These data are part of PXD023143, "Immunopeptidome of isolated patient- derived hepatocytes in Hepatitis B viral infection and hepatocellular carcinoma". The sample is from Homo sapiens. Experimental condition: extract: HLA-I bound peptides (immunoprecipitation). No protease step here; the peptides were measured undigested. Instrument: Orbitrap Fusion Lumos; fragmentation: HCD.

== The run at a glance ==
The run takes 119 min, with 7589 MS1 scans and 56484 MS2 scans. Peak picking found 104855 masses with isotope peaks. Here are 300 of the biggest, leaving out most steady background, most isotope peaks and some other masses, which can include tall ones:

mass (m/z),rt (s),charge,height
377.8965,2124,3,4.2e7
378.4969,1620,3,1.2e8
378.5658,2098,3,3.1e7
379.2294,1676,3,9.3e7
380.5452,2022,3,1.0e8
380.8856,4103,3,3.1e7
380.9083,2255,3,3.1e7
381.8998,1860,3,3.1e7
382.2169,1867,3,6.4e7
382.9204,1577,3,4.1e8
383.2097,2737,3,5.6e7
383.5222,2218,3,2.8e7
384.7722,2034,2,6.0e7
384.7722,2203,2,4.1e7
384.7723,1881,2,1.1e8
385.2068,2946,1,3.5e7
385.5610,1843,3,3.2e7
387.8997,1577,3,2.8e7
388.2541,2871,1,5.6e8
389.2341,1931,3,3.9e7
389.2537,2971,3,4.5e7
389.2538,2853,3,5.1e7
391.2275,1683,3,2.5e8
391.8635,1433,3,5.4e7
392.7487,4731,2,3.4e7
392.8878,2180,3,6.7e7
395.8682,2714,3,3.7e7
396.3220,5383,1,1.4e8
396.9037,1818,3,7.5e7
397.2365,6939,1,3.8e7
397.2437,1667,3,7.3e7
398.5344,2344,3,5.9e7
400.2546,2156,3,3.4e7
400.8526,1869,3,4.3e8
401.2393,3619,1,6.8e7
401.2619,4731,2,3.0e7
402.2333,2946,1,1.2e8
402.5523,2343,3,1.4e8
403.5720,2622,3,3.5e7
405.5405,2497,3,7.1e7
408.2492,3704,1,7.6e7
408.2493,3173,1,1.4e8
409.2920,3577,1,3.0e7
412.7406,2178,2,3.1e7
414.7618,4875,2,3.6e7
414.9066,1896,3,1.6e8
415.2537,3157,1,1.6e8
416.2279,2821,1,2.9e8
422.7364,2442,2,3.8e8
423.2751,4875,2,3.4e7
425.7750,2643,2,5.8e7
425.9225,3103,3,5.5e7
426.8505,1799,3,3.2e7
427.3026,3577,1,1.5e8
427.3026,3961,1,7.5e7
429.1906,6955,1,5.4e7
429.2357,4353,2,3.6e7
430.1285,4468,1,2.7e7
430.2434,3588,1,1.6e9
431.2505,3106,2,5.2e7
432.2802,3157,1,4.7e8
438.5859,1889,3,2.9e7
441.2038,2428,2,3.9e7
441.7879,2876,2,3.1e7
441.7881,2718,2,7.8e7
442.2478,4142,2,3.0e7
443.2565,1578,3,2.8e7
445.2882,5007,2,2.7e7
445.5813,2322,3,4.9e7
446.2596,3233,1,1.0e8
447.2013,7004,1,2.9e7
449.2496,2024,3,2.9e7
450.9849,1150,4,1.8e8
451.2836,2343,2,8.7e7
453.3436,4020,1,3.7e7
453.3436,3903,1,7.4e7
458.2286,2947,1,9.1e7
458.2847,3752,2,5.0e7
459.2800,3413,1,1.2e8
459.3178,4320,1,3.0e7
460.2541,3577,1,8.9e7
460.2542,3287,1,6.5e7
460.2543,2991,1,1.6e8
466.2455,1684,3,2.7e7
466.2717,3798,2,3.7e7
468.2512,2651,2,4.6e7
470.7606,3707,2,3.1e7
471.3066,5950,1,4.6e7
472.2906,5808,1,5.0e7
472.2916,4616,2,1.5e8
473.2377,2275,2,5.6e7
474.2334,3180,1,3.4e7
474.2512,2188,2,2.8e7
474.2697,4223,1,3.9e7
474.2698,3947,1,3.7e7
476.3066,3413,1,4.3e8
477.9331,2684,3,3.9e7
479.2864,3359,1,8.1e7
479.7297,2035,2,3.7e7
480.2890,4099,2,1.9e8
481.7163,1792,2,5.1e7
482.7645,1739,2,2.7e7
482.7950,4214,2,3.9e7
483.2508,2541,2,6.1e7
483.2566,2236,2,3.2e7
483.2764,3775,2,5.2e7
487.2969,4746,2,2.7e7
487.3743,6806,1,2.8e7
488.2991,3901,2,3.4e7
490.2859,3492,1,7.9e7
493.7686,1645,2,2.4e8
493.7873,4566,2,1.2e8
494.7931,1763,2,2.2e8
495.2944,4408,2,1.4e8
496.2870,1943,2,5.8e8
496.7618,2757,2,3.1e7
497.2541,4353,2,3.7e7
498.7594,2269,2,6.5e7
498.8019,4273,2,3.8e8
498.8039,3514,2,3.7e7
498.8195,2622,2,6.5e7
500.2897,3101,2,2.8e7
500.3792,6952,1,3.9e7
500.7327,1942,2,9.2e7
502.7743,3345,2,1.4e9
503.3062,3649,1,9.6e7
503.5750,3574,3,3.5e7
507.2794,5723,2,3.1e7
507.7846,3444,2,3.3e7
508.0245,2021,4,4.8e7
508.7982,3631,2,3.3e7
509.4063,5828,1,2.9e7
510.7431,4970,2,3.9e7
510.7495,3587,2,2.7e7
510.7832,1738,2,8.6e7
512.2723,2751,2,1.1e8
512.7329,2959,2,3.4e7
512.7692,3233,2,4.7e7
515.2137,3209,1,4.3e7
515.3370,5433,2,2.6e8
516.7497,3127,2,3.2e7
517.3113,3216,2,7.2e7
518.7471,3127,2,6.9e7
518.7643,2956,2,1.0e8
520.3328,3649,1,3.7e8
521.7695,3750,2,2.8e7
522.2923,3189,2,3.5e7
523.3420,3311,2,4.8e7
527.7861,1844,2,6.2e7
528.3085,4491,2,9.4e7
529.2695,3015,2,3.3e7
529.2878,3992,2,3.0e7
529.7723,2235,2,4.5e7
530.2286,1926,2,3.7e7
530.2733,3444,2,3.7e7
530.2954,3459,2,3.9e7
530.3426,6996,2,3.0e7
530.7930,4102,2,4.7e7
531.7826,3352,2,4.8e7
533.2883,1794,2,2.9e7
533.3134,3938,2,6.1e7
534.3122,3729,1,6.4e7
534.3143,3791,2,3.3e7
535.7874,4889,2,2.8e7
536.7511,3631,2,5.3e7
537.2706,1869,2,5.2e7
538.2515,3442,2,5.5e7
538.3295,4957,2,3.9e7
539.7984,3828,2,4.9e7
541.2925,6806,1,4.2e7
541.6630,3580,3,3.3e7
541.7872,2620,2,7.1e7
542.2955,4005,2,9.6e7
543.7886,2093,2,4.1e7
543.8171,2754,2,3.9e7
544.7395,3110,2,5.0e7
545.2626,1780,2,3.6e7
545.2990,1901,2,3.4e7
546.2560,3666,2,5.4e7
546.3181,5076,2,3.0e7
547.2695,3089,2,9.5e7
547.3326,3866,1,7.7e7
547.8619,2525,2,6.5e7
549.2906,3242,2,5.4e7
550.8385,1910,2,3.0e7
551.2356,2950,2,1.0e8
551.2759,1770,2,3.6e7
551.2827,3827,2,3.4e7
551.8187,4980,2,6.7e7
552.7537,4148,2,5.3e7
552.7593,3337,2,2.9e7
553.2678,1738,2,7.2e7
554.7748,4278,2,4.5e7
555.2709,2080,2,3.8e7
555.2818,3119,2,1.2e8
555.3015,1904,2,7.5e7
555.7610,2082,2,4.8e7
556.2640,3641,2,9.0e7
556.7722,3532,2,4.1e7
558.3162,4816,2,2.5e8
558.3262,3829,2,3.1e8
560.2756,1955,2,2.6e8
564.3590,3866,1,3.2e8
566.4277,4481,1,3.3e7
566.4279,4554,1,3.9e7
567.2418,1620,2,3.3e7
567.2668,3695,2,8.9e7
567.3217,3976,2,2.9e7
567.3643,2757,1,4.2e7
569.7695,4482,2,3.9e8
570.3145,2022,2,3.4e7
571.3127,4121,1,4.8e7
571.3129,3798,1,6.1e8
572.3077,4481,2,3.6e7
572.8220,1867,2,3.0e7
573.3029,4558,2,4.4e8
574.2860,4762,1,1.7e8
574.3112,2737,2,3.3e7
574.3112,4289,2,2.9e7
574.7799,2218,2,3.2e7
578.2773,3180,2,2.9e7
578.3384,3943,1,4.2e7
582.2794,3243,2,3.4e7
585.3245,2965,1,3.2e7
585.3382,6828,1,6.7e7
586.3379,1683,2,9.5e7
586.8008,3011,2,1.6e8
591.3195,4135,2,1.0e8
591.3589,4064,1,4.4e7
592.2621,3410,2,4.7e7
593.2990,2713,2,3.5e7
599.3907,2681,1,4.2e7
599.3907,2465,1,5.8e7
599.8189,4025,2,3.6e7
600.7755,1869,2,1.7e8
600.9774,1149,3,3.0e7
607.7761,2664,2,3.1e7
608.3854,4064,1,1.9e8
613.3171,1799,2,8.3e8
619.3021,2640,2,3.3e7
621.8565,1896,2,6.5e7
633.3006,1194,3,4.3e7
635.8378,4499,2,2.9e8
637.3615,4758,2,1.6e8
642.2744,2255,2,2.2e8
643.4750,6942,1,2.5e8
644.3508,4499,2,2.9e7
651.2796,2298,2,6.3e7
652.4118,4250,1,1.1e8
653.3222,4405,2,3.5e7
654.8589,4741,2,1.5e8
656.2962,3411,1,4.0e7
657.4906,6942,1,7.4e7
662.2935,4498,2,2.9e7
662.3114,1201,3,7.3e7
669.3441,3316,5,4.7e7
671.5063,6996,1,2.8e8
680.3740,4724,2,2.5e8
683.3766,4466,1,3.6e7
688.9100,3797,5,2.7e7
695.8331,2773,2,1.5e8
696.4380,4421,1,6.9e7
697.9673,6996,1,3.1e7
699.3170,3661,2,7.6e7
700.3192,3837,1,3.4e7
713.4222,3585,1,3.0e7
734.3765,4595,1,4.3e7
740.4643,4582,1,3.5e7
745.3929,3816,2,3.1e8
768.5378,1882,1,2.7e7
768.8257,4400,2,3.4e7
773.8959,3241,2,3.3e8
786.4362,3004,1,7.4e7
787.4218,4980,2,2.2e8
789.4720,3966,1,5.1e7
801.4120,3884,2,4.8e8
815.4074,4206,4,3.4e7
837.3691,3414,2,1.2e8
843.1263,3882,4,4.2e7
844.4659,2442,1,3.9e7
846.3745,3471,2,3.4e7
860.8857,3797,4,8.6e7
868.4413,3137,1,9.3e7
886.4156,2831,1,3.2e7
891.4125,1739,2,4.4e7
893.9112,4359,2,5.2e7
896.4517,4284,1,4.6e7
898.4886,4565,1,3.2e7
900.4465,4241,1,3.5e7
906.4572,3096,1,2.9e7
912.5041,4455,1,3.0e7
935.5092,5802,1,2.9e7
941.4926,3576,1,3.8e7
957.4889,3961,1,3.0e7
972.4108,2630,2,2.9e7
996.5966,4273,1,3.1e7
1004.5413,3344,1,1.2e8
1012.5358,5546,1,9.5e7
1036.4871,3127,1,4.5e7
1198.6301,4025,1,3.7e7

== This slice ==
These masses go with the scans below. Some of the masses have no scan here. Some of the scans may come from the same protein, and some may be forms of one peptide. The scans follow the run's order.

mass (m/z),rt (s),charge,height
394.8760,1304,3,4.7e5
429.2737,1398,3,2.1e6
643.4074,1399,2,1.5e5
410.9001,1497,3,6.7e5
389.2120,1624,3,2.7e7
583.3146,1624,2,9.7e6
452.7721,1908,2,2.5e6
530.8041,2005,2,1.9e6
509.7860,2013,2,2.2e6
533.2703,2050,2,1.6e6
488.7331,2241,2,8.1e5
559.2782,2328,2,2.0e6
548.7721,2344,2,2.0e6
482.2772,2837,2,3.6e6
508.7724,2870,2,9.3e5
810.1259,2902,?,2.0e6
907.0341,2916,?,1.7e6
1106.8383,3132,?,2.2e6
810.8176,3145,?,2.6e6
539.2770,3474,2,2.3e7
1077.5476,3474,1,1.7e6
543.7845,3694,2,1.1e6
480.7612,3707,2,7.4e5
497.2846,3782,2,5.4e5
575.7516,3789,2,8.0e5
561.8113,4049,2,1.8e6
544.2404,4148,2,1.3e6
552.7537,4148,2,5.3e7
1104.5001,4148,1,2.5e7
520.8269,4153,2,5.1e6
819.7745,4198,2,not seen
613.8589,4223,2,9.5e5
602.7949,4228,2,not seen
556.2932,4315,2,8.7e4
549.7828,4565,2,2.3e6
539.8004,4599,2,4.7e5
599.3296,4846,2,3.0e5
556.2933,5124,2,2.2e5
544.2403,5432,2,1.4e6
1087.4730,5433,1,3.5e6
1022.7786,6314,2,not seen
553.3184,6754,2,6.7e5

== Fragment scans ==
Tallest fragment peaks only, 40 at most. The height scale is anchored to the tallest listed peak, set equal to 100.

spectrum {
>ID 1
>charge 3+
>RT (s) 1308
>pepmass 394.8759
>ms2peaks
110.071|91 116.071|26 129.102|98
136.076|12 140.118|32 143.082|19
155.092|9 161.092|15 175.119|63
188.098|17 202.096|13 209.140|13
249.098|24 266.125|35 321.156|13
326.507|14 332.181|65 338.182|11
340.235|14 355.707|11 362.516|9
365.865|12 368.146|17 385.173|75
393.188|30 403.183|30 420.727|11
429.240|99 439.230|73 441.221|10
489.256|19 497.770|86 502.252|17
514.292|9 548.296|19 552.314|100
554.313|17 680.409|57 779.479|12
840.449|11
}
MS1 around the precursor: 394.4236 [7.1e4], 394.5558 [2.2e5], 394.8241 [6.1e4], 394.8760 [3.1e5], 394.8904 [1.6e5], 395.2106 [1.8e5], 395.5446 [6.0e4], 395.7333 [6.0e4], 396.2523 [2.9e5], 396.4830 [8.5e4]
Top hit: STHFRIHER
P(correct): 0.99
Protein: Zinc finger protein 490 (ZNF490, Q9ULM2)
Peak labels: 175.119 [y1] | 441.221 [y3] | 355.707 [y5++] | 429.240 [y6++] | 497.770 [y7++] | 332.181 [y7+++] | 548.296 [y8++] | 365.865 [y8+++] | 840.449 [y6-NH3] | 420.727 [y6-NH3++] | 489.256 [y7-NH3++] | 161.092 [a2] | 110.071 [imm H]

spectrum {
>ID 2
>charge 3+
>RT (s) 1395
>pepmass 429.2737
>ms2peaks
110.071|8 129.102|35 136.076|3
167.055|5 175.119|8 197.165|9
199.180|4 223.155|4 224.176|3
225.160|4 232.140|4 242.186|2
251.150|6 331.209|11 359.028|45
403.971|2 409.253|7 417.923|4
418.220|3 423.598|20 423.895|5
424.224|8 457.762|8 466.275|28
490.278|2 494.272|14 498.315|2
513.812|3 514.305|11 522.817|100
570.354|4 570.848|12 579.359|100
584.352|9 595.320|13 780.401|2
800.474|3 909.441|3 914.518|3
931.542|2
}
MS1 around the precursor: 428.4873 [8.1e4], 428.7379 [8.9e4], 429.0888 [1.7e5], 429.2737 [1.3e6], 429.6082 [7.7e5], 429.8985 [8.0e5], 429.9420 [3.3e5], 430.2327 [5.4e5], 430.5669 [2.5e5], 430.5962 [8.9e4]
Top hit: KLLNSSKARLR
P(correct): 0.99
Protein: Plectin (PLEC, Q15149)
Peak labels: 175.119 [y1] | 409.253 [y7++] | 931.542 [y8] | 466.275 [y8++] | 522.817 [y9++] | 579.359 [y10++] | 242.186 [b2] | 498.315 [y4-NH3] | 800.474 [y7-NH3] | 914.518 [y8-NH3] | 457.762 [y8-NH3++] | 513.812 [y9-H2O++] | 514.305 [y9-NH3++] | 570.354 [y10-H2O++] | 570.848 [y10-NH3++] | 224.176 [b2-H2O] | 225.160 [b2-NH3] | 423.598 [prec-NH3+++]
Likely also present: HLKEGQTYVGR [z=3] - 232.140 [y2] | 251.150 [b2] | 331.209 [y3] | 494.272 [y4] | 595.320 [y5] | 780.401 [y7] | 909.441 [y8]

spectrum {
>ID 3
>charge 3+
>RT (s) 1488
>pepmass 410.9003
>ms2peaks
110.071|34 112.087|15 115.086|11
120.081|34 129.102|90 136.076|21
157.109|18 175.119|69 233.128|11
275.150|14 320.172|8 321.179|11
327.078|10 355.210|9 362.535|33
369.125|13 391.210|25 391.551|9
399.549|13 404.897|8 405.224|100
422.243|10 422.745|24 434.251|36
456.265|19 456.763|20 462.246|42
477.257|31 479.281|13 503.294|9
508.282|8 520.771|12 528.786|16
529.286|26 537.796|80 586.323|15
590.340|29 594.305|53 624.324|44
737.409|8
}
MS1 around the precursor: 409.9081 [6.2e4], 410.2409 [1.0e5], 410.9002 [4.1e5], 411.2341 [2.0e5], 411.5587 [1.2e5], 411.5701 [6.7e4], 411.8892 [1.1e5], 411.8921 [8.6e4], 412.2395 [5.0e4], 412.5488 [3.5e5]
Top hit: RYAAKFYRR
P(correct): 0.99
Protein: Antiviral innate immune response effector IFIT1 (IFIT1, P09914) (or a close relative)
Peak labels: 175.119 [y1] | 321.179 [y4++] | 456.265 [y7++] | 537.796 [y8++] | 320.172 [b2] | 391.210 [b3] | 462.246 [b4] | 590.340 [b5] | 737.409 [b6] | 528.786 [b8++] | 157.109 [y1-H2O] | 477.257 [y3-NH3] | 624.324 [y4-NH3] | 529.286 [y8-NH3++] | 434.251 [a4] | 404.897 [prec-H2O+++] | 405.224 [prec-NH3+++] | 112.087 [imm R-NH3] | 120.081 [imm F] | 136.076 [imm Y] | 456.763 [y7++ isotope]

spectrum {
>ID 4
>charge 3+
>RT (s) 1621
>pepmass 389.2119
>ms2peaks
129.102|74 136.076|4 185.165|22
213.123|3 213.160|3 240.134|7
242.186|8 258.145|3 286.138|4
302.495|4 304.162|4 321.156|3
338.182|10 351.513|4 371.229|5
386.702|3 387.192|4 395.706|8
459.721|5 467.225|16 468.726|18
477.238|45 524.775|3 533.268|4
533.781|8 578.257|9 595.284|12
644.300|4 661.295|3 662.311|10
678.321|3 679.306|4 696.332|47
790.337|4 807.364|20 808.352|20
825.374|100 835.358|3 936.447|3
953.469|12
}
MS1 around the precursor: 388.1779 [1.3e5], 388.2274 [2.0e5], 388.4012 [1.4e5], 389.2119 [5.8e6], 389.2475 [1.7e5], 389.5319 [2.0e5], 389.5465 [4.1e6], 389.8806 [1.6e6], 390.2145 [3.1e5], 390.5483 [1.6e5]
Top hit: VIKETQERY
P(correct): 0.99
Protein: Bromodomain-containing protein 8 (BRD8, Q9H0E9)
Peak labels: 338.182 [y2] | 467.225 [y3] | 595.284 [y4] | 696.332 [y5] | 825.374 [y6] | 953.469 [y7] | 477.238 [y7++] | 533.781 [y8++] | 213.160 [b2] | 321.156 [y2-NH3] | 578.257 [y4-NH3] | 678.321 [y5-H2O] | 679.306 [y5-NH3] | 807.364 [y6-H2O] | 808.352 [y6-NH3] | 936.447 [y7-NH3] | 468.726 [y7-NH3++] | 524.775 [y8-H2O++] | 185.165 [a2] | 240.134 [internal-KE-H2O] | 242.186 [internal-IK] | 258.145 [internal-KE] | 371.229 [internal-IKE] | 136.076 [imm Y]

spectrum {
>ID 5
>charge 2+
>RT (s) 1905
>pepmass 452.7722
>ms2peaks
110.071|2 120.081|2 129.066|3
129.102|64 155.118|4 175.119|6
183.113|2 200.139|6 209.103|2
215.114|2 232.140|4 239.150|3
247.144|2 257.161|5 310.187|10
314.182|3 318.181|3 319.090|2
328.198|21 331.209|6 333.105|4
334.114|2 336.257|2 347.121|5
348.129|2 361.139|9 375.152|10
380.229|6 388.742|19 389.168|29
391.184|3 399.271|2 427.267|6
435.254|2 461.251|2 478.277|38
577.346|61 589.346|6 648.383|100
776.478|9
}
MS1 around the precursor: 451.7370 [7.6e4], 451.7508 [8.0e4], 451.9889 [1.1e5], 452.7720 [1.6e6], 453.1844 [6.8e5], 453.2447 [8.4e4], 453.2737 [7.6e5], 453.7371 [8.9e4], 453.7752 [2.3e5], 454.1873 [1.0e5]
Top hit: GAKAVFVGR
P(correct): 0.99
Protein: 2-Hydroxyacid oxidase 1 (HAO1, Q9UJM8)
Peak labels: 175.119 [y1] | 232.140 [y2] | 331.209 [y3] | 478.277 [y4] | 577.346 [y5] | 648.383 [y6] | 776.478 [y7] | 388.742 [y7++] | 129.066 [b2] | 257.161 [b3] | 328.198 [b4] | 427.267 [b5] | 215.114 [y2-NH3] | 314.182 [y3-NH3] | 461.251 [y4-NH3] | 380.229 [y7-NH3++] | 239.150 [b3-H2O] | 310.187 [b4-H2O] | 399.271 [a5] | 200.139 [internal-AK] | 247.144 [internal-VF] | 318.181 [internal-AVF] | 120.081 [imm F]

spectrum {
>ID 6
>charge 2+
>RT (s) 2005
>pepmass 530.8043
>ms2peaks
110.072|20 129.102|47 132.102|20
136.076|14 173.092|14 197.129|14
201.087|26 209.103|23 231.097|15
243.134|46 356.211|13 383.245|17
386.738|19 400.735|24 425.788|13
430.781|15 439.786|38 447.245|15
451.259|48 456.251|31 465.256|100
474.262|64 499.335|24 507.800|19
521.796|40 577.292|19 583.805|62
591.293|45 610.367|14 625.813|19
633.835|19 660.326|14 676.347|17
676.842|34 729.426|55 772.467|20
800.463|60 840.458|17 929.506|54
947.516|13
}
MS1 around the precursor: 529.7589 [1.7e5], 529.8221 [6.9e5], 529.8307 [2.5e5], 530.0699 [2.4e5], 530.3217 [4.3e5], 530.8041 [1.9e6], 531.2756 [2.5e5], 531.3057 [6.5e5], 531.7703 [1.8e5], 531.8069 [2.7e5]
Top hit: TRLKTEAEI
P(correct): 0.95
Protein: Plectin (PLEC, Q15149)
Peak labels: 132.102 [y1] | 499.335 [b4] | 729.426 [b6] | 800.463 [b7] | 400.735 [b7++] | 929.506 [b8] | 465.256 [b8++] | 243.134 [y2-H2O] | 356.211 [b6-H2O++] | 456.251 [b8-H2O++] | 772.467 [a7] | 521.796 [prec-H2O++]

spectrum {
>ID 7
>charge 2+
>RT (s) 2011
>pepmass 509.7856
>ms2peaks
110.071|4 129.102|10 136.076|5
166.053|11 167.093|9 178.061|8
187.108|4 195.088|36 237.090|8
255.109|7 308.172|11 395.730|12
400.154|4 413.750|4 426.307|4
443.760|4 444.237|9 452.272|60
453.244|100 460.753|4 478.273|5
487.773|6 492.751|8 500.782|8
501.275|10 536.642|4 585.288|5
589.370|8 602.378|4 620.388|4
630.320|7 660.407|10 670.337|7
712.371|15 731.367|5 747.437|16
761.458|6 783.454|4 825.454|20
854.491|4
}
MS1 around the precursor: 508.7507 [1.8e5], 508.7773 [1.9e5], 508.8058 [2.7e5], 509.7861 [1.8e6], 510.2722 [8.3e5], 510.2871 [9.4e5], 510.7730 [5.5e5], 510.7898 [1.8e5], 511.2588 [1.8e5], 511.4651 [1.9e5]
Top hit: DRSATVTRL
P(correct): 0.99
Protein: Plectin (PLEC, Q15149)
Peak labels: 589.370 [y5] | 660.407 [y6] | 747.437 [y7] | 452.272 [y8++] | 630.320 [b6] | 731.367 [b7] | 444.237 [b8++] | 443.760 [y8-NH3++] | 255.109 [b2-NH3] | 500.782 [prec-H2O++] | 501.275 [prec-NH3++]
Likely also present: GHLAKIYAM(+15.99) [z=2] - 166.053 [y1] | 195.088 [b2] | 237.090 [y2] | 308.172 [b3] | 400.154 [y3] | 620.388 [b6] | 712.371 [y6] | 783.454 [b7] | 825.454 [y7] | 854.491 [b8]

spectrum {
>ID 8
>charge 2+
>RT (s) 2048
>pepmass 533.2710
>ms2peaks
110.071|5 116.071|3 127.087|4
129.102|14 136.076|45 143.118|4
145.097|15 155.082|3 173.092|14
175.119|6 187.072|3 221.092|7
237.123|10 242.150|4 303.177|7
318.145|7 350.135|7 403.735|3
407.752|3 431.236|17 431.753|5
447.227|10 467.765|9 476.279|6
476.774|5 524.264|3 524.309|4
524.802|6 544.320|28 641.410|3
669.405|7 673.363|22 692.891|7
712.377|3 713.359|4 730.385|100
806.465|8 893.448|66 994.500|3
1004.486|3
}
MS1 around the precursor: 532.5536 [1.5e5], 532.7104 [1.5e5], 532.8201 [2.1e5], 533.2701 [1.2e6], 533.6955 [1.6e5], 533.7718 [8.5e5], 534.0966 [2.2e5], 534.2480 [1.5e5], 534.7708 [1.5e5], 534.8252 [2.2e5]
Top hit: ATYGELQQR
P(correct): 0.99
Protein: Plectin (PLEC, Q15149)
Peak labels: 175.119 [y1] | 303.177 [y2] | 431.236 [y3] | 544.320 [y4] | 673.363 [y5] | 730.385 [y6] | 893.448 [y7] | 447.227 [y7++] | 994.500 [y8] | 173.092 [b2] | 712.377 [y6-H2O] | 713.359 [y6-NH3] | 155.082 [b2-H2O] | 318.145 [b3-H2O] | 145.097 [a2] | 524.264 [prec-H2O++] | 187.072 [internal-GE] | 221.092 [internal-YG] | 242.150 [internal-LQ] | 350.135 [internal-YGE] | 136.076 [imm Y]

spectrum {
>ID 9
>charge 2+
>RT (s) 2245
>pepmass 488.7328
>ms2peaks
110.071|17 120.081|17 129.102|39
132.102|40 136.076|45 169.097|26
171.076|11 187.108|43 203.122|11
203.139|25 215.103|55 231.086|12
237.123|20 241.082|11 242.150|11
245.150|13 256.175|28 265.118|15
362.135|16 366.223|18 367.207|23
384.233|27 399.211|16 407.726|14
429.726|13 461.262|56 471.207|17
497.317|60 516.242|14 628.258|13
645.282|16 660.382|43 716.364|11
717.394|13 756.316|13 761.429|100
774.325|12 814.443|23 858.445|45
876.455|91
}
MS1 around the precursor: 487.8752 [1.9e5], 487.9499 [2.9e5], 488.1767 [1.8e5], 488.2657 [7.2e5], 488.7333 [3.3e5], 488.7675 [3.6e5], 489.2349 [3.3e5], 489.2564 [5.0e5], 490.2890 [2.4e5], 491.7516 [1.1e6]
Top hit: QASTQEEAL
P(correct): 0.90
Protein: Aldehyde dehydrogenase family 16 member A1 (ALDH16A1, Q8IZ83)
Peak labels: 132.102 [y1] | 203.139 [y2] | 516.242 [b5] | 645.282 [b6] | 774.325 [b7] | 628.258 [b6-NH3] | 756.316 [b7-H2O]

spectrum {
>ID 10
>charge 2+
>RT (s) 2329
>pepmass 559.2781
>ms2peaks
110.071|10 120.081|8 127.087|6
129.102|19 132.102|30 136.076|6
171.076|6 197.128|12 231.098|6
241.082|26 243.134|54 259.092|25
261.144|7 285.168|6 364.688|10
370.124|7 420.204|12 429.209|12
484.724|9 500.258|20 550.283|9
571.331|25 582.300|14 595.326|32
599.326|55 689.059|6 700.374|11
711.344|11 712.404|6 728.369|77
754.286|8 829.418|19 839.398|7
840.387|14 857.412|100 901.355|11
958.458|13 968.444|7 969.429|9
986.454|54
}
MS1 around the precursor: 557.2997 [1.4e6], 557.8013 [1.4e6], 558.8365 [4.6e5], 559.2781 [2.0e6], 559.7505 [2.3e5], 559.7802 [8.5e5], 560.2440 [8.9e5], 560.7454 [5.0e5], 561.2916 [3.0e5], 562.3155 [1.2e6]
Top hit: QRSQVEEEL
P(correct): 0.99
Protein: Plectin (PLEC, Q15149)
Peak labels: 132.102 [y1] | 261.144 [y2] | 285.168 [b2] | 500.258 [b4] | 599.326 [b5] | 728.369 [b6] | 364.688 [b6++] | 857.412 [b7] | 429.209 [b7++] | 986.454 [b8] | 243.134 [y2-H2O] | 582.300 [b5-NH3] | 711.344 [b6-NH3] | 839.398 [b7-H2O] | 840.387 [b7-NH3] | 420.204 [b7-H2O++] | 968.444 [b8-H2O] | 969.429 [b8-NH3] | 484.724 [b8-H2O++] | 571.331 [a5] | 700.374 [a6] | 829.418 [a7] | 958.458 [a8] | 231.098 [internal-EE-CO] | 241.082 [internal-EE-H2O] | 259.092 [internal-EE]

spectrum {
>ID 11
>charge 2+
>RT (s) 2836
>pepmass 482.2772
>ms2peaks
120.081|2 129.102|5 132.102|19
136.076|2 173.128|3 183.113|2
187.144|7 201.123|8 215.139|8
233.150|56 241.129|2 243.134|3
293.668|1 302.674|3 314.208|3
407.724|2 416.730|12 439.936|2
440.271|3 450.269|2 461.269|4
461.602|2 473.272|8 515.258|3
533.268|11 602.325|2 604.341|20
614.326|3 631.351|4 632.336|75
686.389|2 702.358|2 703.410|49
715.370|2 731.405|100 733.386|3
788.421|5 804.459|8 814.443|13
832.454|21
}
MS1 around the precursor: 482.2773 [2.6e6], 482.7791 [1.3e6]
Top hit: TRTSSVVTL
P(correct): 0.99
Protein: Afadin (AFDN, P55196)
Peak labels: 132.102 [y1] | 233.150 [y2] | 533.268 [b5] | 632.336 [b6] | 731.405 [b7] | 832.454 [b8] | 416.730 [b8++] | 215.139 [y2-H2O] | 314.208 [y3-H2O] | 241.129 [b2-NH3] | 515.258 [b5-H2O] | 614.326 [b6-H2O] | 814.443 [b8-H2O] | 407.724 [b8-H2O++] | 604.341 [a6] | 703.410 [a7] | 804.459 [a8] | 473.272 [prec-H2O++] | 173.128 [internal-VT-CO] | 183.113 [internal-VT-H2O] | 201.123 [internal-VT]

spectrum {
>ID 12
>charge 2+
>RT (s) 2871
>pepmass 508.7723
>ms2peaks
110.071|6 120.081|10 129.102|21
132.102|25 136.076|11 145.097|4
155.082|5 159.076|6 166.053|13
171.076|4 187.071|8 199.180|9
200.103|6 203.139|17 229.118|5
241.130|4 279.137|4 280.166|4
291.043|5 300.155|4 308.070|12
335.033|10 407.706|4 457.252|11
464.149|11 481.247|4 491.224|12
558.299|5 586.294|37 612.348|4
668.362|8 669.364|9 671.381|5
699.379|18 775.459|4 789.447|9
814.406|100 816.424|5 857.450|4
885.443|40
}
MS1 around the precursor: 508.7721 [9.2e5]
Top hit: TRAQELDAL
P(correct): 0.99
Protein: Puromycin-sensitive aminopeptidase-like protein (NPEPPSL1, A6NEC2) (or a close relative)
Peak labels: 132.102 [y1] | 203.139 [y2] | 457.252 [b4] | 586.294 [b5] | 699.379 [b6] | 814.406 [b7] | 407.706 [b7++] | 885.443 [b8] | 300.155 [y3-H2O] | 241.130 [b2-NH3] | 558.299 [a5] | 671.381 [a6] | 857.450 [a8] | 159.076 [internal-DA-CO] | 187.071 [internal-DA] | 200.103 [internal-AQ] | 229.118 [internal-LD]

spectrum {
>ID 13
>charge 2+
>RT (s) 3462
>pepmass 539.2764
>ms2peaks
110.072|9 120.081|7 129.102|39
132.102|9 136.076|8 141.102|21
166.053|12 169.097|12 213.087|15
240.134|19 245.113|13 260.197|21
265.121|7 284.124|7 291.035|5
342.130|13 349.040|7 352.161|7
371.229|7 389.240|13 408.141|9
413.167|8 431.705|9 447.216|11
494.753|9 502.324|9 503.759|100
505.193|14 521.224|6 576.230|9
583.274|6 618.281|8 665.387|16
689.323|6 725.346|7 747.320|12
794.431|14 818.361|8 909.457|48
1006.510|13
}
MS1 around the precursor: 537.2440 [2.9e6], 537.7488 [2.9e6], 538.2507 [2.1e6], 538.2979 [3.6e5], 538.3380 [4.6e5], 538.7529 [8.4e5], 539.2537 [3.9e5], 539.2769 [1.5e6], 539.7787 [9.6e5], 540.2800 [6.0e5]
Top hit: APDEYIEKL
P(correct): 0.99
Protein: Phenylalanine-4-hydroxylase (PAH, P00439)
Peak labels: 132.102 [y1] | 260.197 [y2] | 389.240 [y3] | 502.324 [y4] | 665.387 [y5] | 794.431 [y6] | 909.457 [y7] | 1006.510 [y8] | 503.759 [y8++] | 169.097 [b2] | 284.124 [b3] | 413.167 [b4] | 576.230 [b5] | 818.361 [b7] | 371.229 [y3-H2O] | 494.753 [y8-H2O++] | 141.102 [a2] | 213.087 [internal-PD] | 342.130 [internal-PDE] | 408.141 [internal-DEY] | 505.193 [internal-PDEY] | 521.224 [internal-DEYI] | 618.281 [internal-PDEYI] | 747.320 [internal-PDEYIE] | 136.076 [imm Y]

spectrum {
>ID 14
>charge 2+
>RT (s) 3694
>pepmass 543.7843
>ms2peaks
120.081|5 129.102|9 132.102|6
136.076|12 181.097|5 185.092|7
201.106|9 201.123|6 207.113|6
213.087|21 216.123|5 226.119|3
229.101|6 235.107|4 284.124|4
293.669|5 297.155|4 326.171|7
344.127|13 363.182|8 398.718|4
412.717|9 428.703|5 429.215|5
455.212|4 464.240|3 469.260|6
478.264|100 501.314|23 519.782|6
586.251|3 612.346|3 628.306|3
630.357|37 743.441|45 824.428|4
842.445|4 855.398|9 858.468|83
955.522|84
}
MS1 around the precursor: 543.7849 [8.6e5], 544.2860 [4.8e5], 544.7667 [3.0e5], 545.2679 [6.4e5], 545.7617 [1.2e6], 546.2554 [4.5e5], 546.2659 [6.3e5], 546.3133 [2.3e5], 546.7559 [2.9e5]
Top hit: MPDLENRVL
P(correct): 0.99
Protein: Antiviral innate immune response effector IFIT1 (IFIT1, P09914)
Peak labels: 132.102 [y1] | 501.314 [y4] | 630.357 [y5] | 743.441 [y6] | 858.468 [y7] | 955.522 [y8] | 478.264 [y8++] | 229.101 [b2] | 344.127 [b3] | 586.251 [b5] | 428.703 [b7++] | 612.346 [y5-H2O] | 469.260 [y8-H2O++] | 201.106 [a2] | 185.092 [internal-PD-CO] | 213.087 [internal-PD] | 326.171 [internal-PDL] | 455.212 [internal-PDLE]

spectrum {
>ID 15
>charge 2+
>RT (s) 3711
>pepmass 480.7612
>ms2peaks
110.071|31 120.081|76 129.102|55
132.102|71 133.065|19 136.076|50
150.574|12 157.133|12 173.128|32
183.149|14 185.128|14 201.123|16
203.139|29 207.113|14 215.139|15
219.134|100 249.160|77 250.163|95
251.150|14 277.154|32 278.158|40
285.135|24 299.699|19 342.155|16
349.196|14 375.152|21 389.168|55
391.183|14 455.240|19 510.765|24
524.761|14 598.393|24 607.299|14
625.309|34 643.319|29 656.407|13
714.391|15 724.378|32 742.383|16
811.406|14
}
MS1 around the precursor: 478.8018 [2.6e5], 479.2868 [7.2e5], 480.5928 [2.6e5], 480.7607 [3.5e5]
Top hit: FHGISTVSL
P(correct): 0.99
Protein: DENN domain-containing protein 4C (DENND4C, Q5VZ89)
Peak labels: 132.102 [y1] | 219.134 [y2] | 285.135 [b2] | 342.155 [b3] | 455.240 [b4] | 643.319 [b6] | 742.383 [b7] | 201.123 [y2-H2O] | 625.309 [b6-H2O] | 724.378 [b7-H2O] | 811.406 [b8-H2O] | 714.391 [a7] | 110.071 [imm H] | 120.081 [imm F]

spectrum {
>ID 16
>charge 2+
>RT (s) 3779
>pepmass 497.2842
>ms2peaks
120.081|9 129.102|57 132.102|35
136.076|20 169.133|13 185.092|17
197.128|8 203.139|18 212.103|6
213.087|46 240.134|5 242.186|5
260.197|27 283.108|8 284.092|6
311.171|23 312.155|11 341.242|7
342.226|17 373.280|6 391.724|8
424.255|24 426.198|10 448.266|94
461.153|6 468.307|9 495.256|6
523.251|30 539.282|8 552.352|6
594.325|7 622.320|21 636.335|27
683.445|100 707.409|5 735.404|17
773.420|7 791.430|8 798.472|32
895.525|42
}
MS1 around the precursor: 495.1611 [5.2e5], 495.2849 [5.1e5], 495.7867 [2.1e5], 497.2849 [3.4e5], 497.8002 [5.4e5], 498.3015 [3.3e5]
Top hit: EKLSVYAAL
P(correct): 0.30
Other contenders: KEYLSLGAL - 0.20
Protein: Plectin (PLEC, Q15149), if the peptide is right
Peak labels for the leading candidate: 132.102 [y1] | 203.139 [y2] | 791.430 [b7] | 424.255 [y8-NH3++] | 240.134 [b2-H2O] | 773.420 [b7-H2O] | 136.076 [imm Y]
Likely also present: VPDPNVIKL [z=2] - 197.128 [b2] | 260.197 [y2] | 312.155 [b3] | 373.280 [y3] | 523.251 [b5] | 622.320 [b6] | 683.445 [y6] | 735.404 [b7] | 798.472 [y7] | 895.525 [y8]

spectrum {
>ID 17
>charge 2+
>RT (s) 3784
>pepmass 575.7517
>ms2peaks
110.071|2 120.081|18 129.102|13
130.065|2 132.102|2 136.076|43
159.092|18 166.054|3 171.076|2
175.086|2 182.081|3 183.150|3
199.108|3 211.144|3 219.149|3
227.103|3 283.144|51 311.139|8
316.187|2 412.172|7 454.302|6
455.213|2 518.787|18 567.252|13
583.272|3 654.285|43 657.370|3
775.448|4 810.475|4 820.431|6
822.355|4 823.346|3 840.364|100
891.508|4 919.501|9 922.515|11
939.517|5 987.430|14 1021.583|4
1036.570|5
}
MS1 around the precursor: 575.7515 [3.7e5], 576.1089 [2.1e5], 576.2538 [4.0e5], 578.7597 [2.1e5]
Top hit: YFWSGRDGY
P(correct): 0.99
Protein: Host cell factor 2 (HCFC2, Q9Y5Z7)
Peak labels: 182.081 [y1] | 567.252 [y5] | 654.285 [y6] | 840.364 [y7] | 987.430 [y8] | 311.139 [b2] | 822.355 [y7-H2O] | 412.172 [y7-NH3++] | 283.144 [a2] | 120.081 [imm F] | 136.076 [imm Y] | 159.092 [imm W]

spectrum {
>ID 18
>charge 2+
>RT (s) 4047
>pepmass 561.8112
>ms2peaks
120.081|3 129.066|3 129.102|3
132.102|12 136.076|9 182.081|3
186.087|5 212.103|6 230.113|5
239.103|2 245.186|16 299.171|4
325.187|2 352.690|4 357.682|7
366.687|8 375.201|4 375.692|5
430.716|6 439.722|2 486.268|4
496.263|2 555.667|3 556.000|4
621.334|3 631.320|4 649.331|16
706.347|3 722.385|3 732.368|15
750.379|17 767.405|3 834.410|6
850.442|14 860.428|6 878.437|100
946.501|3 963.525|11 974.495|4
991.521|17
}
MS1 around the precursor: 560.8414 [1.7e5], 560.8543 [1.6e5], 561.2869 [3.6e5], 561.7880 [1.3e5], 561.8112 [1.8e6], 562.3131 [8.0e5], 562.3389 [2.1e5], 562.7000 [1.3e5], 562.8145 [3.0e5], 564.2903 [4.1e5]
Top hit: ERLSYTQLL
P(correct): 0.99
Protein: Plectin (PLEC, Q15149)
Peak labels: 132.102 [y1] | 245.186 [y2] | 486.268 [b4] | 649.331 [b5] | 750.379 [b6] | 375.692 [b6++] | 878.437 [b7] | 439.722 [b7++] | 991.521 [b8] | 496.263 [b8++] | 631.320 [b5-H2O] | 732.368 [b6-H2O] | 366.687 [b6-H2O++] | 860.428 [b7-H2O] | 430.716 [b7-H2O++] | 974.495 [b8-NH3] | 621.334 [a5] | 722.385 [a6] | 850.442 [a7] | 963.525 [a8] | 212.103 [internal-TQ-H2O] | 230.113 [internal-TQ] | 136.076 [imm Y]

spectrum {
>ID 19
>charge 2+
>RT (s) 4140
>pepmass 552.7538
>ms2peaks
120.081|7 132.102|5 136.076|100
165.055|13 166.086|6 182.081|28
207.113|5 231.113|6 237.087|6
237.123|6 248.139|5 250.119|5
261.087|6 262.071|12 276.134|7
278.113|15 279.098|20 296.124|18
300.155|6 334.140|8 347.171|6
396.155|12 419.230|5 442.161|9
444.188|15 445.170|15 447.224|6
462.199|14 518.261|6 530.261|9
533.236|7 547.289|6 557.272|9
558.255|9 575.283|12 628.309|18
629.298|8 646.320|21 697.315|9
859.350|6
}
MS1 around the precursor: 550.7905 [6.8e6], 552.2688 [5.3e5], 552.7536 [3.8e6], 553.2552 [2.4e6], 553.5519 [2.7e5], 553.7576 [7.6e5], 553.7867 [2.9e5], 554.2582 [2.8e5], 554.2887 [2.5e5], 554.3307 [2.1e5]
Top hit: QFADIAYNY
P(correct): 0.99
Protein: Phenylalanine-4-hydroxylase (PAH, P00439)
Peak labels: 182.081 [y1] | 296.124 [y2] | 276.134 [b2] | 347.171 [b3] | 462.199 [b4] | 575.283 [b5] | 646.320 [b6] | 278.113 [y2-H2O] | 279.098 [y2-NH3] | 442.161 [y3-NH3] | 444.188 [b4-H2O] | 445.170 [b4-NH3] | 557.272 [b5-H2O] | 558.255 [b5-NH3] | 628.309 [b6-H2O] | 629.298 [b6-NH3] | 248.139 [a2] | 547.289 [a5] | 300.155 [internal-ADI] | 334.140 [internal-FAD] | 447.224 [internal-FADI] | 120.081 [imm F] | 136.076 [imm Y]

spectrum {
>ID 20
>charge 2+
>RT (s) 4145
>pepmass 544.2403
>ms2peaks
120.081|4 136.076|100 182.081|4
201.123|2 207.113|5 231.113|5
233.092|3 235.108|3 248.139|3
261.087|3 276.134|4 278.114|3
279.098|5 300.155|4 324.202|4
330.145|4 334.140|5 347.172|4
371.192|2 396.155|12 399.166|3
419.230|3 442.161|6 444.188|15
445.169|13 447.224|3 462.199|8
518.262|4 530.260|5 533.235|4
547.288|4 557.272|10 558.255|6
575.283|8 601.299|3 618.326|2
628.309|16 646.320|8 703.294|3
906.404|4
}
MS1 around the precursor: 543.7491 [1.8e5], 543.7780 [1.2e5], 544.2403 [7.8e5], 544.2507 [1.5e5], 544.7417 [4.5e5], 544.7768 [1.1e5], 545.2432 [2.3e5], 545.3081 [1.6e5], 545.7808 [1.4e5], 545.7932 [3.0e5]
Relative to scan 19, this peptide measures about 17.03 Da lighter. Recurring here: scan 19's y1. Moved by the same mass: that scan's b3 to 330.145, b4 to 445.169, b5 to 558.255.
Top hit: (-17.03)-QFADIAYNY
P(correct): 0.98
Protein: Phenylalanine-4-hydroxylase (PAH, P00439)
Peak labels: 182.081 [y1] | 330.145 [b3] | 445.169 [b4] | 558.255 [b5] | 906.404 [b8] | 278.114 [y2-H2O] | 279.098 [y2-NH3] | 442.161 [y3-NH3] | 231.113 [a2] | 530.260 [a5] | 207.113 [internal-AY-CO] | 235.108 [internal-AY] | 300.155 [internal-ADI] | 334.140 [internal-FAD] | 371.192 [internal-ADIA] | 447.224 [internal-FADI] | 120.081 [imm F] | 136.076 [imm Y]

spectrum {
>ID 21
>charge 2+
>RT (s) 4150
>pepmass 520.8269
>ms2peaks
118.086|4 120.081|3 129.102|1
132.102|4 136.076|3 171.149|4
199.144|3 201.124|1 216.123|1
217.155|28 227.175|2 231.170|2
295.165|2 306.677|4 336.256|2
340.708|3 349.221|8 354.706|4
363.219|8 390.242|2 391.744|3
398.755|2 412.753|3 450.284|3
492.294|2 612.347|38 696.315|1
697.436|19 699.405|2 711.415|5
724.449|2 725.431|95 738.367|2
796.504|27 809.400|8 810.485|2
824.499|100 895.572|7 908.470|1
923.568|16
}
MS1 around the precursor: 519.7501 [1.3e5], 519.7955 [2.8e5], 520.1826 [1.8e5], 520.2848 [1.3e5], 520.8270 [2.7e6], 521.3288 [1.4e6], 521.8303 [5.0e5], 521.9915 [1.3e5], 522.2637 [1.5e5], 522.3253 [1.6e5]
Top hit: IRDLNIVVV
P(correct): 0.98
Protein: Atlastin-2 (ATL2, Q8NHH9)
Peak labels: 118.086 [y1] | 217.155 [y2] | 612.347 [b5] | 306.677 [b5++] | 725.431 [b6] | 363.219 [b6++] | 824.499 [b7] | 412.753 [b7++] | 923.568 [b8] | 199.144 [y2-H2O] | 354.706 [b6-NH3++] | 697.436 [a6] | 796.504 [a7] | 895.572 [a8]

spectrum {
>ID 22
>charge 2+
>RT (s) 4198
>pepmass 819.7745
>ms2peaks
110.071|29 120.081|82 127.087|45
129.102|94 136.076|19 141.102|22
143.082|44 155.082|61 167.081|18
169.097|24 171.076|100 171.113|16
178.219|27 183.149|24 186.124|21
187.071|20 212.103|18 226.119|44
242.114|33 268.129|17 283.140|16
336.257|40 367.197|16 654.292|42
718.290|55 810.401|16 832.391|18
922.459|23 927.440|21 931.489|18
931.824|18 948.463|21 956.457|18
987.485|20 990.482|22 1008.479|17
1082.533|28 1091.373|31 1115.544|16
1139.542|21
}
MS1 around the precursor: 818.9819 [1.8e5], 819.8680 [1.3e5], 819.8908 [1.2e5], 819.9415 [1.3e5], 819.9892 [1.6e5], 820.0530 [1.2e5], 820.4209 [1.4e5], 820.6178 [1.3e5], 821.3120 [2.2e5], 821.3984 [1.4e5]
Top hit: no peptide assigned

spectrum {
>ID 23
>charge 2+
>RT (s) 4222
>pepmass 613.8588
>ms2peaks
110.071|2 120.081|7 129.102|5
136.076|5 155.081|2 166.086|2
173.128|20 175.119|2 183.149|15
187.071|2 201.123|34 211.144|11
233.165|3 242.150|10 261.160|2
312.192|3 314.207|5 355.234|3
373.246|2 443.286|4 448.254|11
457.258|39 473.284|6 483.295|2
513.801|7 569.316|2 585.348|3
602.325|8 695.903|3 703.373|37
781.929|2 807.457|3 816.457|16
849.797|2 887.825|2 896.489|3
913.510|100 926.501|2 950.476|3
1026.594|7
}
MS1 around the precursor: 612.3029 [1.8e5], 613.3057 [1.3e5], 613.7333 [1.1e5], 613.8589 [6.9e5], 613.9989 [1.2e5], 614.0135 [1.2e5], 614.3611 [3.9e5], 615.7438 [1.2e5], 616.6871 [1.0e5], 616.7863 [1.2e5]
Top hit: SLLPLTEANLR
P(correct): 0.99
Protein: Shiftless antiviral inhibitor of ribosomal frameshifting protein (SHFL, Q9NUL5)
Peak labels: 175.119 [y1] | 473.284 [y4] | 602.325 [y5] | 703.373 [y6] | 816.457 [y7] | 913.510 [y8] | 457.258 [y8++] | 1026.594 [y9] | 513.801 [y9++] | 201.123 [b2] | 314.207 [b3] | 896.489 [y8-NH3] | 448.254 [y8-H2O++] | 807.457 [b8-H2O] | 173.128 [a2] | 183.149 [internal-LP-CO] | 211.144 [internal-LP] | 312.192 [internal-PLT]

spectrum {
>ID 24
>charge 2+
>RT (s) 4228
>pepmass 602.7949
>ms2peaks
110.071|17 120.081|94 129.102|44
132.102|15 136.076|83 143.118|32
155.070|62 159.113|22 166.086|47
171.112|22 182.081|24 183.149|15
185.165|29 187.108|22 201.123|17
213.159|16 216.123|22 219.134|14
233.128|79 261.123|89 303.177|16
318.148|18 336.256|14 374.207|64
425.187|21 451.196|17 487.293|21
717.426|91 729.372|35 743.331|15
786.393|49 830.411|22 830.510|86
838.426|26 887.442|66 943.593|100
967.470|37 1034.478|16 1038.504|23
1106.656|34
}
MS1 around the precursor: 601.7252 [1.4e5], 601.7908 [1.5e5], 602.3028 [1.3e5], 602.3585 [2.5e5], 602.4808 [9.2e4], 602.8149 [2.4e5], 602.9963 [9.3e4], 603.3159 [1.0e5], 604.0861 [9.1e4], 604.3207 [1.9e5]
Top hit: GIM(+15.99)TGPFFRY
P(correct): 0.99
Protein: Membrane-bound acylglycerophosphatidylinositol O-acyltransferase MBOAT7 (MBOAT7, Q96N66)
Peak labels: 182.081 [y1] | 729.372 [y5] | 786.393 [y6] | 887.442 [y7] | 1034.478 [y8] | 171.112 [b2] | 318.148 [b3] | 143.118 [a2] | 120.081 [imm F] | 136.076 [imm Y]
Likely also present: PYLLISTQIR [z=2] - 261.123 [b2] | 374.207 [b3] | 487.293 [b4] | 717.426 [y6] | 830.510 [y7] | 943.593 [y8] | 1106.656 [y9]

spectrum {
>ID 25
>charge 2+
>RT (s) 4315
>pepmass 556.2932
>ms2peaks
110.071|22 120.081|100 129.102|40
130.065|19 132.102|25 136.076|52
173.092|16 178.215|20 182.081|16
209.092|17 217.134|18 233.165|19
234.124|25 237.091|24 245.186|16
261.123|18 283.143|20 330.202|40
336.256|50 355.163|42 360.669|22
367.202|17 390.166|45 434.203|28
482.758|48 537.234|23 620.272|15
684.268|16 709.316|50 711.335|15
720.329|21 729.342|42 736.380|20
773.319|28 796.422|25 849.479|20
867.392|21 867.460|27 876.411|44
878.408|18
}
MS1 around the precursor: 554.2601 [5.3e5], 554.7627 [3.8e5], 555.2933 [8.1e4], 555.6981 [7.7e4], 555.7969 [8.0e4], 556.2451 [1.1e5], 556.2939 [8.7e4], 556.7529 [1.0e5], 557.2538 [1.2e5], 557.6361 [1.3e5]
Top hit: FPAGLEDHIL
P(correct): 0.99
Protein: DENN domain-containing protein 4C (DENND4C, Q5VZ89)
Peak labels: 132.102 [y1] | 245.186 [y2] | 796.422 [y7] | 867.460 [y8] | 482.758 [y9++] | 867.392 [b8] | 434.203 [b8++] | 217.134 [a2] | 110.071 [imm H] | 120.081 [imm F]

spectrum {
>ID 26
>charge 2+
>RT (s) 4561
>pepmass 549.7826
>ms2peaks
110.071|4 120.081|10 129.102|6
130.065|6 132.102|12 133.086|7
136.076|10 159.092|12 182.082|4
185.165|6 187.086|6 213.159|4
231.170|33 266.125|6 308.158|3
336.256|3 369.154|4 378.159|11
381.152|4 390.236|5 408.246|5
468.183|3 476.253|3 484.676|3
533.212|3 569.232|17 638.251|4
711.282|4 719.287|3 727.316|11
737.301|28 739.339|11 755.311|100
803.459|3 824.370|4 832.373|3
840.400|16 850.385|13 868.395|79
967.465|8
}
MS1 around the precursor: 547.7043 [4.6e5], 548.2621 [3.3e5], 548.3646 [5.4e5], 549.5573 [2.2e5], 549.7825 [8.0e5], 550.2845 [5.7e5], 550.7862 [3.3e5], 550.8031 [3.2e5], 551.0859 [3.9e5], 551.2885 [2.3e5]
Top hit: HQDSTWIVL
P(correct): 0.99
Protein: Growth arrest-specific protein 6 (GAS6, Q14393)
Peak labels: 132.102 [y1] | 231.170 [y2] | 266.125 [b2] | 381.152 [b3] | 468.183 [b4] | 569.232 [b5] | 755.311 [b6] | 378.159 [b6++] | 868.395 [b7] | 967.465 [b8] | 213.159 [y2-H2O] | 737.301 [b6-H2O] | 369.154 [b6-H2O++] | 850.385 [b7-H2O] | 727.316 [a6] | 840.400 [a7] | 110.071 [imm H] | 159.092 [imm W]

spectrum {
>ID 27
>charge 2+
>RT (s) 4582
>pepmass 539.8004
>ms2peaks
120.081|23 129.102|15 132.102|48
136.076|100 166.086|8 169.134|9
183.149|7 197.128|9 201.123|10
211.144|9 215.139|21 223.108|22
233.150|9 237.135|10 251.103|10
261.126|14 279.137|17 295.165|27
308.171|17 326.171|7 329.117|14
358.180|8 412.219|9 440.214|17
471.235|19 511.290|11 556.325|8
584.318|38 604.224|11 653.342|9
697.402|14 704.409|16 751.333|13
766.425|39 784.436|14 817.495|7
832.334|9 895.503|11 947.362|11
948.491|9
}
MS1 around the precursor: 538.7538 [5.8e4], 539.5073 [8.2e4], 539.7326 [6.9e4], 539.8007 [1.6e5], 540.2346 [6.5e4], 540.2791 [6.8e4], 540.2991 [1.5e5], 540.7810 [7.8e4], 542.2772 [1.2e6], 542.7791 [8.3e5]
Top hit: VHAYIISYL
P(correct): 0.99
Protein: EH domain-containing protein 4 (EHD4, Q9H223) (or a close relative)
Peak labels: 132.102 [y1] | 295.165 [y2] | 237.135 [b2] | 308.171 [b3] | 471.235 [b4] | 584.318 [b5] | 697.402 [b6] | 784.436 [b7] | 766.425 [b7-H2O] | 556.325 [a5] | 201.123 [internal-IS] | 223.108 [internal-SY-CO] | 251.103 [internal-SY] | 136.076 [imm Y]

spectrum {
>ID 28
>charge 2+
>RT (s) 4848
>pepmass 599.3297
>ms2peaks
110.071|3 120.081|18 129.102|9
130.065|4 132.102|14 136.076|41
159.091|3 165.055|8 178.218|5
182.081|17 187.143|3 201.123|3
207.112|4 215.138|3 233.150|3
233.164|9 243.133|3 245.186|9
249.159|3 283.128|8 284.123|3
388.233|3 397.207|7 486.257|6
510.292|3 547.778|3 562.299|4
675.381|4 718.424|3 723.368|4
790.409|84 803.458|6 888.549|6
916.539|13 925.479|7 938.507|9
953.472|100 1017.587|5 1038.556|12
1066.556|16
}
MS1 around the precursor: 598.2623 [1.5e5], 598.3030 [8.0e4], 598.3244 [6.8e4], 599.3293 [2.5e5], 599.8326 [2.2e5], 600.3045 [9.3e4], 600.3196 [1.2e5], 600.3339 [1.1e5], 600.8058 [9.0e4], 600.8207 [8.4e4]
Top hit: IRYELDYIL
P(correct): 0.90
Protein: Splicing factor 3B subunit 1 (SF3B1, O75533)
Peak labels: 132.102 [y1] | 245.186 [y2] | 562.299 [b4] | 675.381 [b5] | 790.409 [b6] | 953.472 [b7] | 1066.556 [b8] | 925.479 [a7] | 1038.556 [a8] | 215.138 [internal-EL-CO] | 243.133 [internal-EL] | 136.076 [imm Y]

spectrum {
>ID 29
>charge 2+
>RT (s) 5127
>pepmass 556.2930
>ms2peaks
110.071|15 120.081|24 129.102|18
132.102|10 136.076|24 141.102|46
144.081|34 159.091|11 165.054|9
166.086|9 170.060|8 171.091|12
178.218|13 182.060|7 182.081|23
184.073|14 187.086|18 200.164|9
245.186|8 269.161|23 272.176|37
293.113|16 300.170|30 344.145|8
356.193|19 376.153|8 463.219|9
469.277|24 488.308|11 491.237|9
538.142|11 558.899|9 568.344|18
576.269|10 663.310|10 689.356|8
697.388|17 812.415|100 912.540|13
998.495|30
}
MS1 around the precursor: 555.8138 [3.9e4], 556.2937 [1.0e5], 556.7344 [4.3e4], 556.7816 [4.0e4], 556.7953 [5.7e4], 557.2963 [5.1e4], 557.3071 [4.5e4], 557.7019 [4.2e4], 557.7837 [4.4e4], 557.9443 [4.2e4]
Top hit: LWDEVLSHL
P(correct): 0.99
Protein: E3 ubiquitin-protein ligase UHRF2 (UHRF2, Q96PU4)
Peak labels: 132.102 [y1] | 269.161 [y2] | 356.193 [y3] | 469.277 [y4] | 568.344 [y5] | 697.388 [y6] | 812.415 [y7] | 998.495 [y8] | 300.170 [b2] | 272.176 [a2] | 344.145 [internal-DEV] | 110.071 [imm H] | 159.091 [imm W]

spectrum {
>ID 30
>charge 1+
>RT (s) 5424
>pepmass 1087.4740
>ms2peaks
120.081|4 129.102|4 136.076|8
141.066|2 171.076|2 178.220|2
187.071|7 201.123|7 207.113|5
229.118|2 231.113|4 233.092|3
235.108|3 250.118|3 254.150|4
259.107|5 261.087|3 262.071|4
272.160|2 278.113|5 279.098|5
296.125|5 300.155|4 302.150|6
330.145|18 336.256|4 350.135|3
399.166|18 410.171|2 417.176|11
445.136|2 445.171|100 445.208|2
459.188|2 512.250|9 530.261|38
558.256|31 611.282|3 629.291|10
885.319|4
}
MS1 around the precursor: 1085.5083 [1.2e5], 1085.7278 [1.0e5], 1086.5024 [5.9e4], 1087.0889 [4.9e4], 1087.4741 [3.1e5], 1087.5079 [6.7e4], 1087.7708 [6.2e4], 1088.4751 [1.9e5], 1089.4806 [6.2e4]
Same neutral mass as scan 20, at another charge, but 21 min later. Recurring here: that scan's b3, b4 and b5.
Top hit: (-17.03)-QFADIAYNY
P(correct): 0.99
Protein: Phenylalanine-4-hydroxylase (PAH, P00439)
Peak labels: 296.125 [y2] | 459.188 [y3] | 259.107 [b2] | 330.145 [b3] | 445.171 [b4] | 558.256 [b5] | 629.291 [b6] | 278.113 [y2-H2O] | 611.282 [b6-H2O] | 231.113 [a2] | 302.150 [a3] | 417.176 [a4] | 530.261 [a5] | 187.071 [internal-AD] | 201.123 [internal-DI-CO] | 207.113 [internal-AY-CO] | 229.118 [internal-DI] | 235.108 [internal-AY] | 300.155 [internal-ADI] | 120.081 [imm F] | 136.076 [imm Y]

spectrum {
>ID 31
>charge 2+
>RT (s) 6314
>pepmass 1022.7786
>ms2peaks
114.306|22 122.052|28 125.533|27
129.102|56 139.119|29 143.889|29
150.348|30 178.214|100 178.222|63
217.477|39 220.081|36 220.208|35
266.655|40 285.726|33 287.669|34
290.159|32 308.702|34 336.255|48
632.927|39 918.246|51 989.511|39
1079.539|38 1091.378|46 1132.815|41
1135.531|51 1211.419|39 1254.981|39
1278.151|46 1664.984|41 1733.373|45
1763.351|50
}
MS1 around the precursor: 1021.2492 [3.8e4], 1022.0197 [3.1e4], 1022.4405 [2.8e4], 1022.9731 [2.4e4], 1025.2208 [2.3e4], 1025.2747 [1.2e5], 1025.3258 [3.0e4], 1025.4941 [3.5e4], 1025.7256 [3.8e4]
Top hit: no confident match

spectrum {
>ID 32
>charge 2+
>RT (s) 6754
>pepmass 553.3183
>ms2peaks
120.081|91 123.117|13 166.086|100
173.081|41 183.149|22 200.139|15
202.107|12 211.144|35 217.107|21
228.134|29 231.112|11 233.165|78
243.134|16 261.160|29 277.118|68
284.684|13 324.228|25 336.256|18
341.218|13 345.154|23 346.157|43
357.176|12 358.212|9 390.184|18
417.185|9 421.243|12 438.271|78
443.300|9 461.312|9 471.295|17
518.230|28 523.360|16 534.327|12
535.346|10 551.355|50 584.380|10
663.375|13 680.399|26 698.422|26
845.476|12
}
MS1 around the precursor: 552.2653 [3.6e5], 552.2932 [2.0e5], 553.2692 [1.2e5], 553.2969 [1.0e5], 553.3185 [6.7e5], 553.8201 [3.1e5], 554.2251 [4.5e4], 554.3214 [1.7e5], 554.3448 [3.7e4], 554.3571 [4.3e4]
Top hit: FLPLLNIEF
P(correct): 0.95
Protein: DENN domain-containing protein 4C (DENND4C, Q5VZ89)
Peak labels: 166.086 [y1] | 845.476 [y7] | 261.160 [b2] | 358.212 [b3] | 471.295 [b4] | 584.380 [b5] | 698.422 [b6] | 277.118 [y2-H2O] | 233.165 [a2] | 443.300 [a4] | 183.149 [internal-LP-CO] | 200.139 [internal-LN-CO] | 211.144 [internal-LP] | 228.134 [internal-LN] | 243.134 [internal-IE] | 324.228 [internal-LPL] | 341.218 [internal-LLN] | 357.176 [internal-NIE] | 438.271 [internal-PLLN] | 551.355 [internal-PLLNI] | 680.399 [internal-PLLNIE] | 120.081 [imm F]

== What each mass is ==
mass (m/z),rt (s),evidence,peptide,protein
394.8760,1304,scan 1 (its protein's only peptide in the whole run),STHFRIHER,ZNF490 (rests on one peptide)
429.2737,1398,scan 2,KLLNSSKARLR,PLEC
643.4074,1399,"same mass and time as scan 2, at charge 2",KLLNSSKARLR,PLEC
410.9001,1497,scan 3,RYAAKFYRR,IFIT1 (or a close relative)
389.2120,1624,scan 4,VIKETQERY,BRD8
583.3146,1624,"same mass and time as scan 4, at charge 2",VIKETQERY,BRD8
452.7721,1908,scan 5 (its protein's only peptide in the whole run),GAKAVFVGR,HAO1 (rests on one peptide)
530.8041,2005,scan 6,TRLKTEAEI,PLEC
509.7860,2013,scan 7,DRSATVTRL,PLEC
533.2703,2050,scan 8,ATYGELQQR,PLEC
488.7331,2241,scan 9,QASTQEEAL,ALDH16A1
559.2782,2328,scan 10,QRSQVEEEL,PLEC
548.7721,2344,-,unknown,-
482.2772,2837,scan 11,TRTSSVVTL,AFDN
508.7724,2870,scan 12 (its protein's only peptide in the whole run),TRAQELDAL,NPEPPSL1 (or a close relative) (rests on one peptide)
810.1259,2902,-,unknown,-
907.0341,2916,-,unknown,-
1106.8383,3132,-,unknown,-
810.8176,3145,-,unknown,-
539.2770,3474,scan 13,APDEYIEKL,PAH
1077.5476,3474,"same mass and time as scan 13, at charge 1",APDEYIEKL,PAH
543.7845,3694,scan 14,MPDLENRVL,IFIT1
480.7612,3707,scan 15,FHGISTVSL,DENND4C
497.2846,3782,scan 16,EKLSVYAAL (only a guess),"PLEC, if the peptide is right"
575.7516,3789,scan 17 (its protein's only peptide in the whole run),YFWSGRDGY,HCFC2 (rests on one peptide)
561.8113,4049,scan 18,ERLSYTQLL,PLEC
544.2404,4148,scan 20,(-17.03)-QFADIAYNY,PAH
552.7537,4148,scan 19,QFADIAYNY,PAH
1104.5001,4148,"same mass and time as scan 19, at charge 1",QFADIAYNY,PAH
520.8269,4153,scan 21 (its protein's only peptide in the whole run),IRDLNIVVV,ATL2 (rests on one peptide)
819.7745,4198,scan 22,unknown,-
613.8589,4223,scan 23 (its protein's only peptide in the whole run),SLLPLTEANLR,SHFL (rests on one peptide)
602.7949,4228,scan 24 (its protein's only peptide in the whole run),GIM(+15.99)TGPFFRY,MBOAT7 (rests on one peptide)
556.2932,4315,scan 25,FPAGLEDHIL,DENND4C
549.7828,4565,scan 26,HQDSTWIVL,GAS6
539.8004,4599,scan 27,VHAYIISYL,EHD4 (or a close relative)
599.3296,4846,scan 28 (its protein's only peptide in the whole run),IRYELDYIL,SF3B1 (rests on one peptide)
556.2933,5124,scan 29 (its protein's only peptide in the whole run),LWDEVLSHL,UHRF2 (rests on one peptide)
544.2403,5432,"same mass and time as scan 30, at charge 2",(-17.03)-QFADIAYNY,PAH
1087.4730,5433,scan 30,(-17.03)-QFADIAYNY,PAH
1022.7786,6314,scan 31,unknown,-
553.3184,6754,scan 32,FLPLLNIEF,DENND4C

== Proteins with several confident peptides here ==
- Scans 2, 6, 7, 8, 10 and 18: 6 peptides of Plectin (PLEC, Q15149). These scans cover residues 740-750, 889-897, 1983-1991, 2359-2367, 3327-3335 and 3990-3998 of its 4684 residues. Scan 16 may belong here too.
- Scans 3 and 14: 2 peptides of Antiviral innate immune response effector IFIT1 (IFIT1, P09914). These scans cover residues 32-40 and 255-263 of its 478 residues. 1 of the peptides could also come from a close relative.
- Scans 13, 19, 20 and 30: 2 peptides of Phenylalanine-4-hydroxylase (PAH, P00439). These scans cover residues 160-168 and 313-321 of its 452 residues.
- Scans 15, 25 and 32: 3 peptides of DENN domain-containing protein 4C (DENND4C, Q5VZ89). These scans cover residues 1399-1408, 1529-1537 and 1655-1663 of its 1909 residues.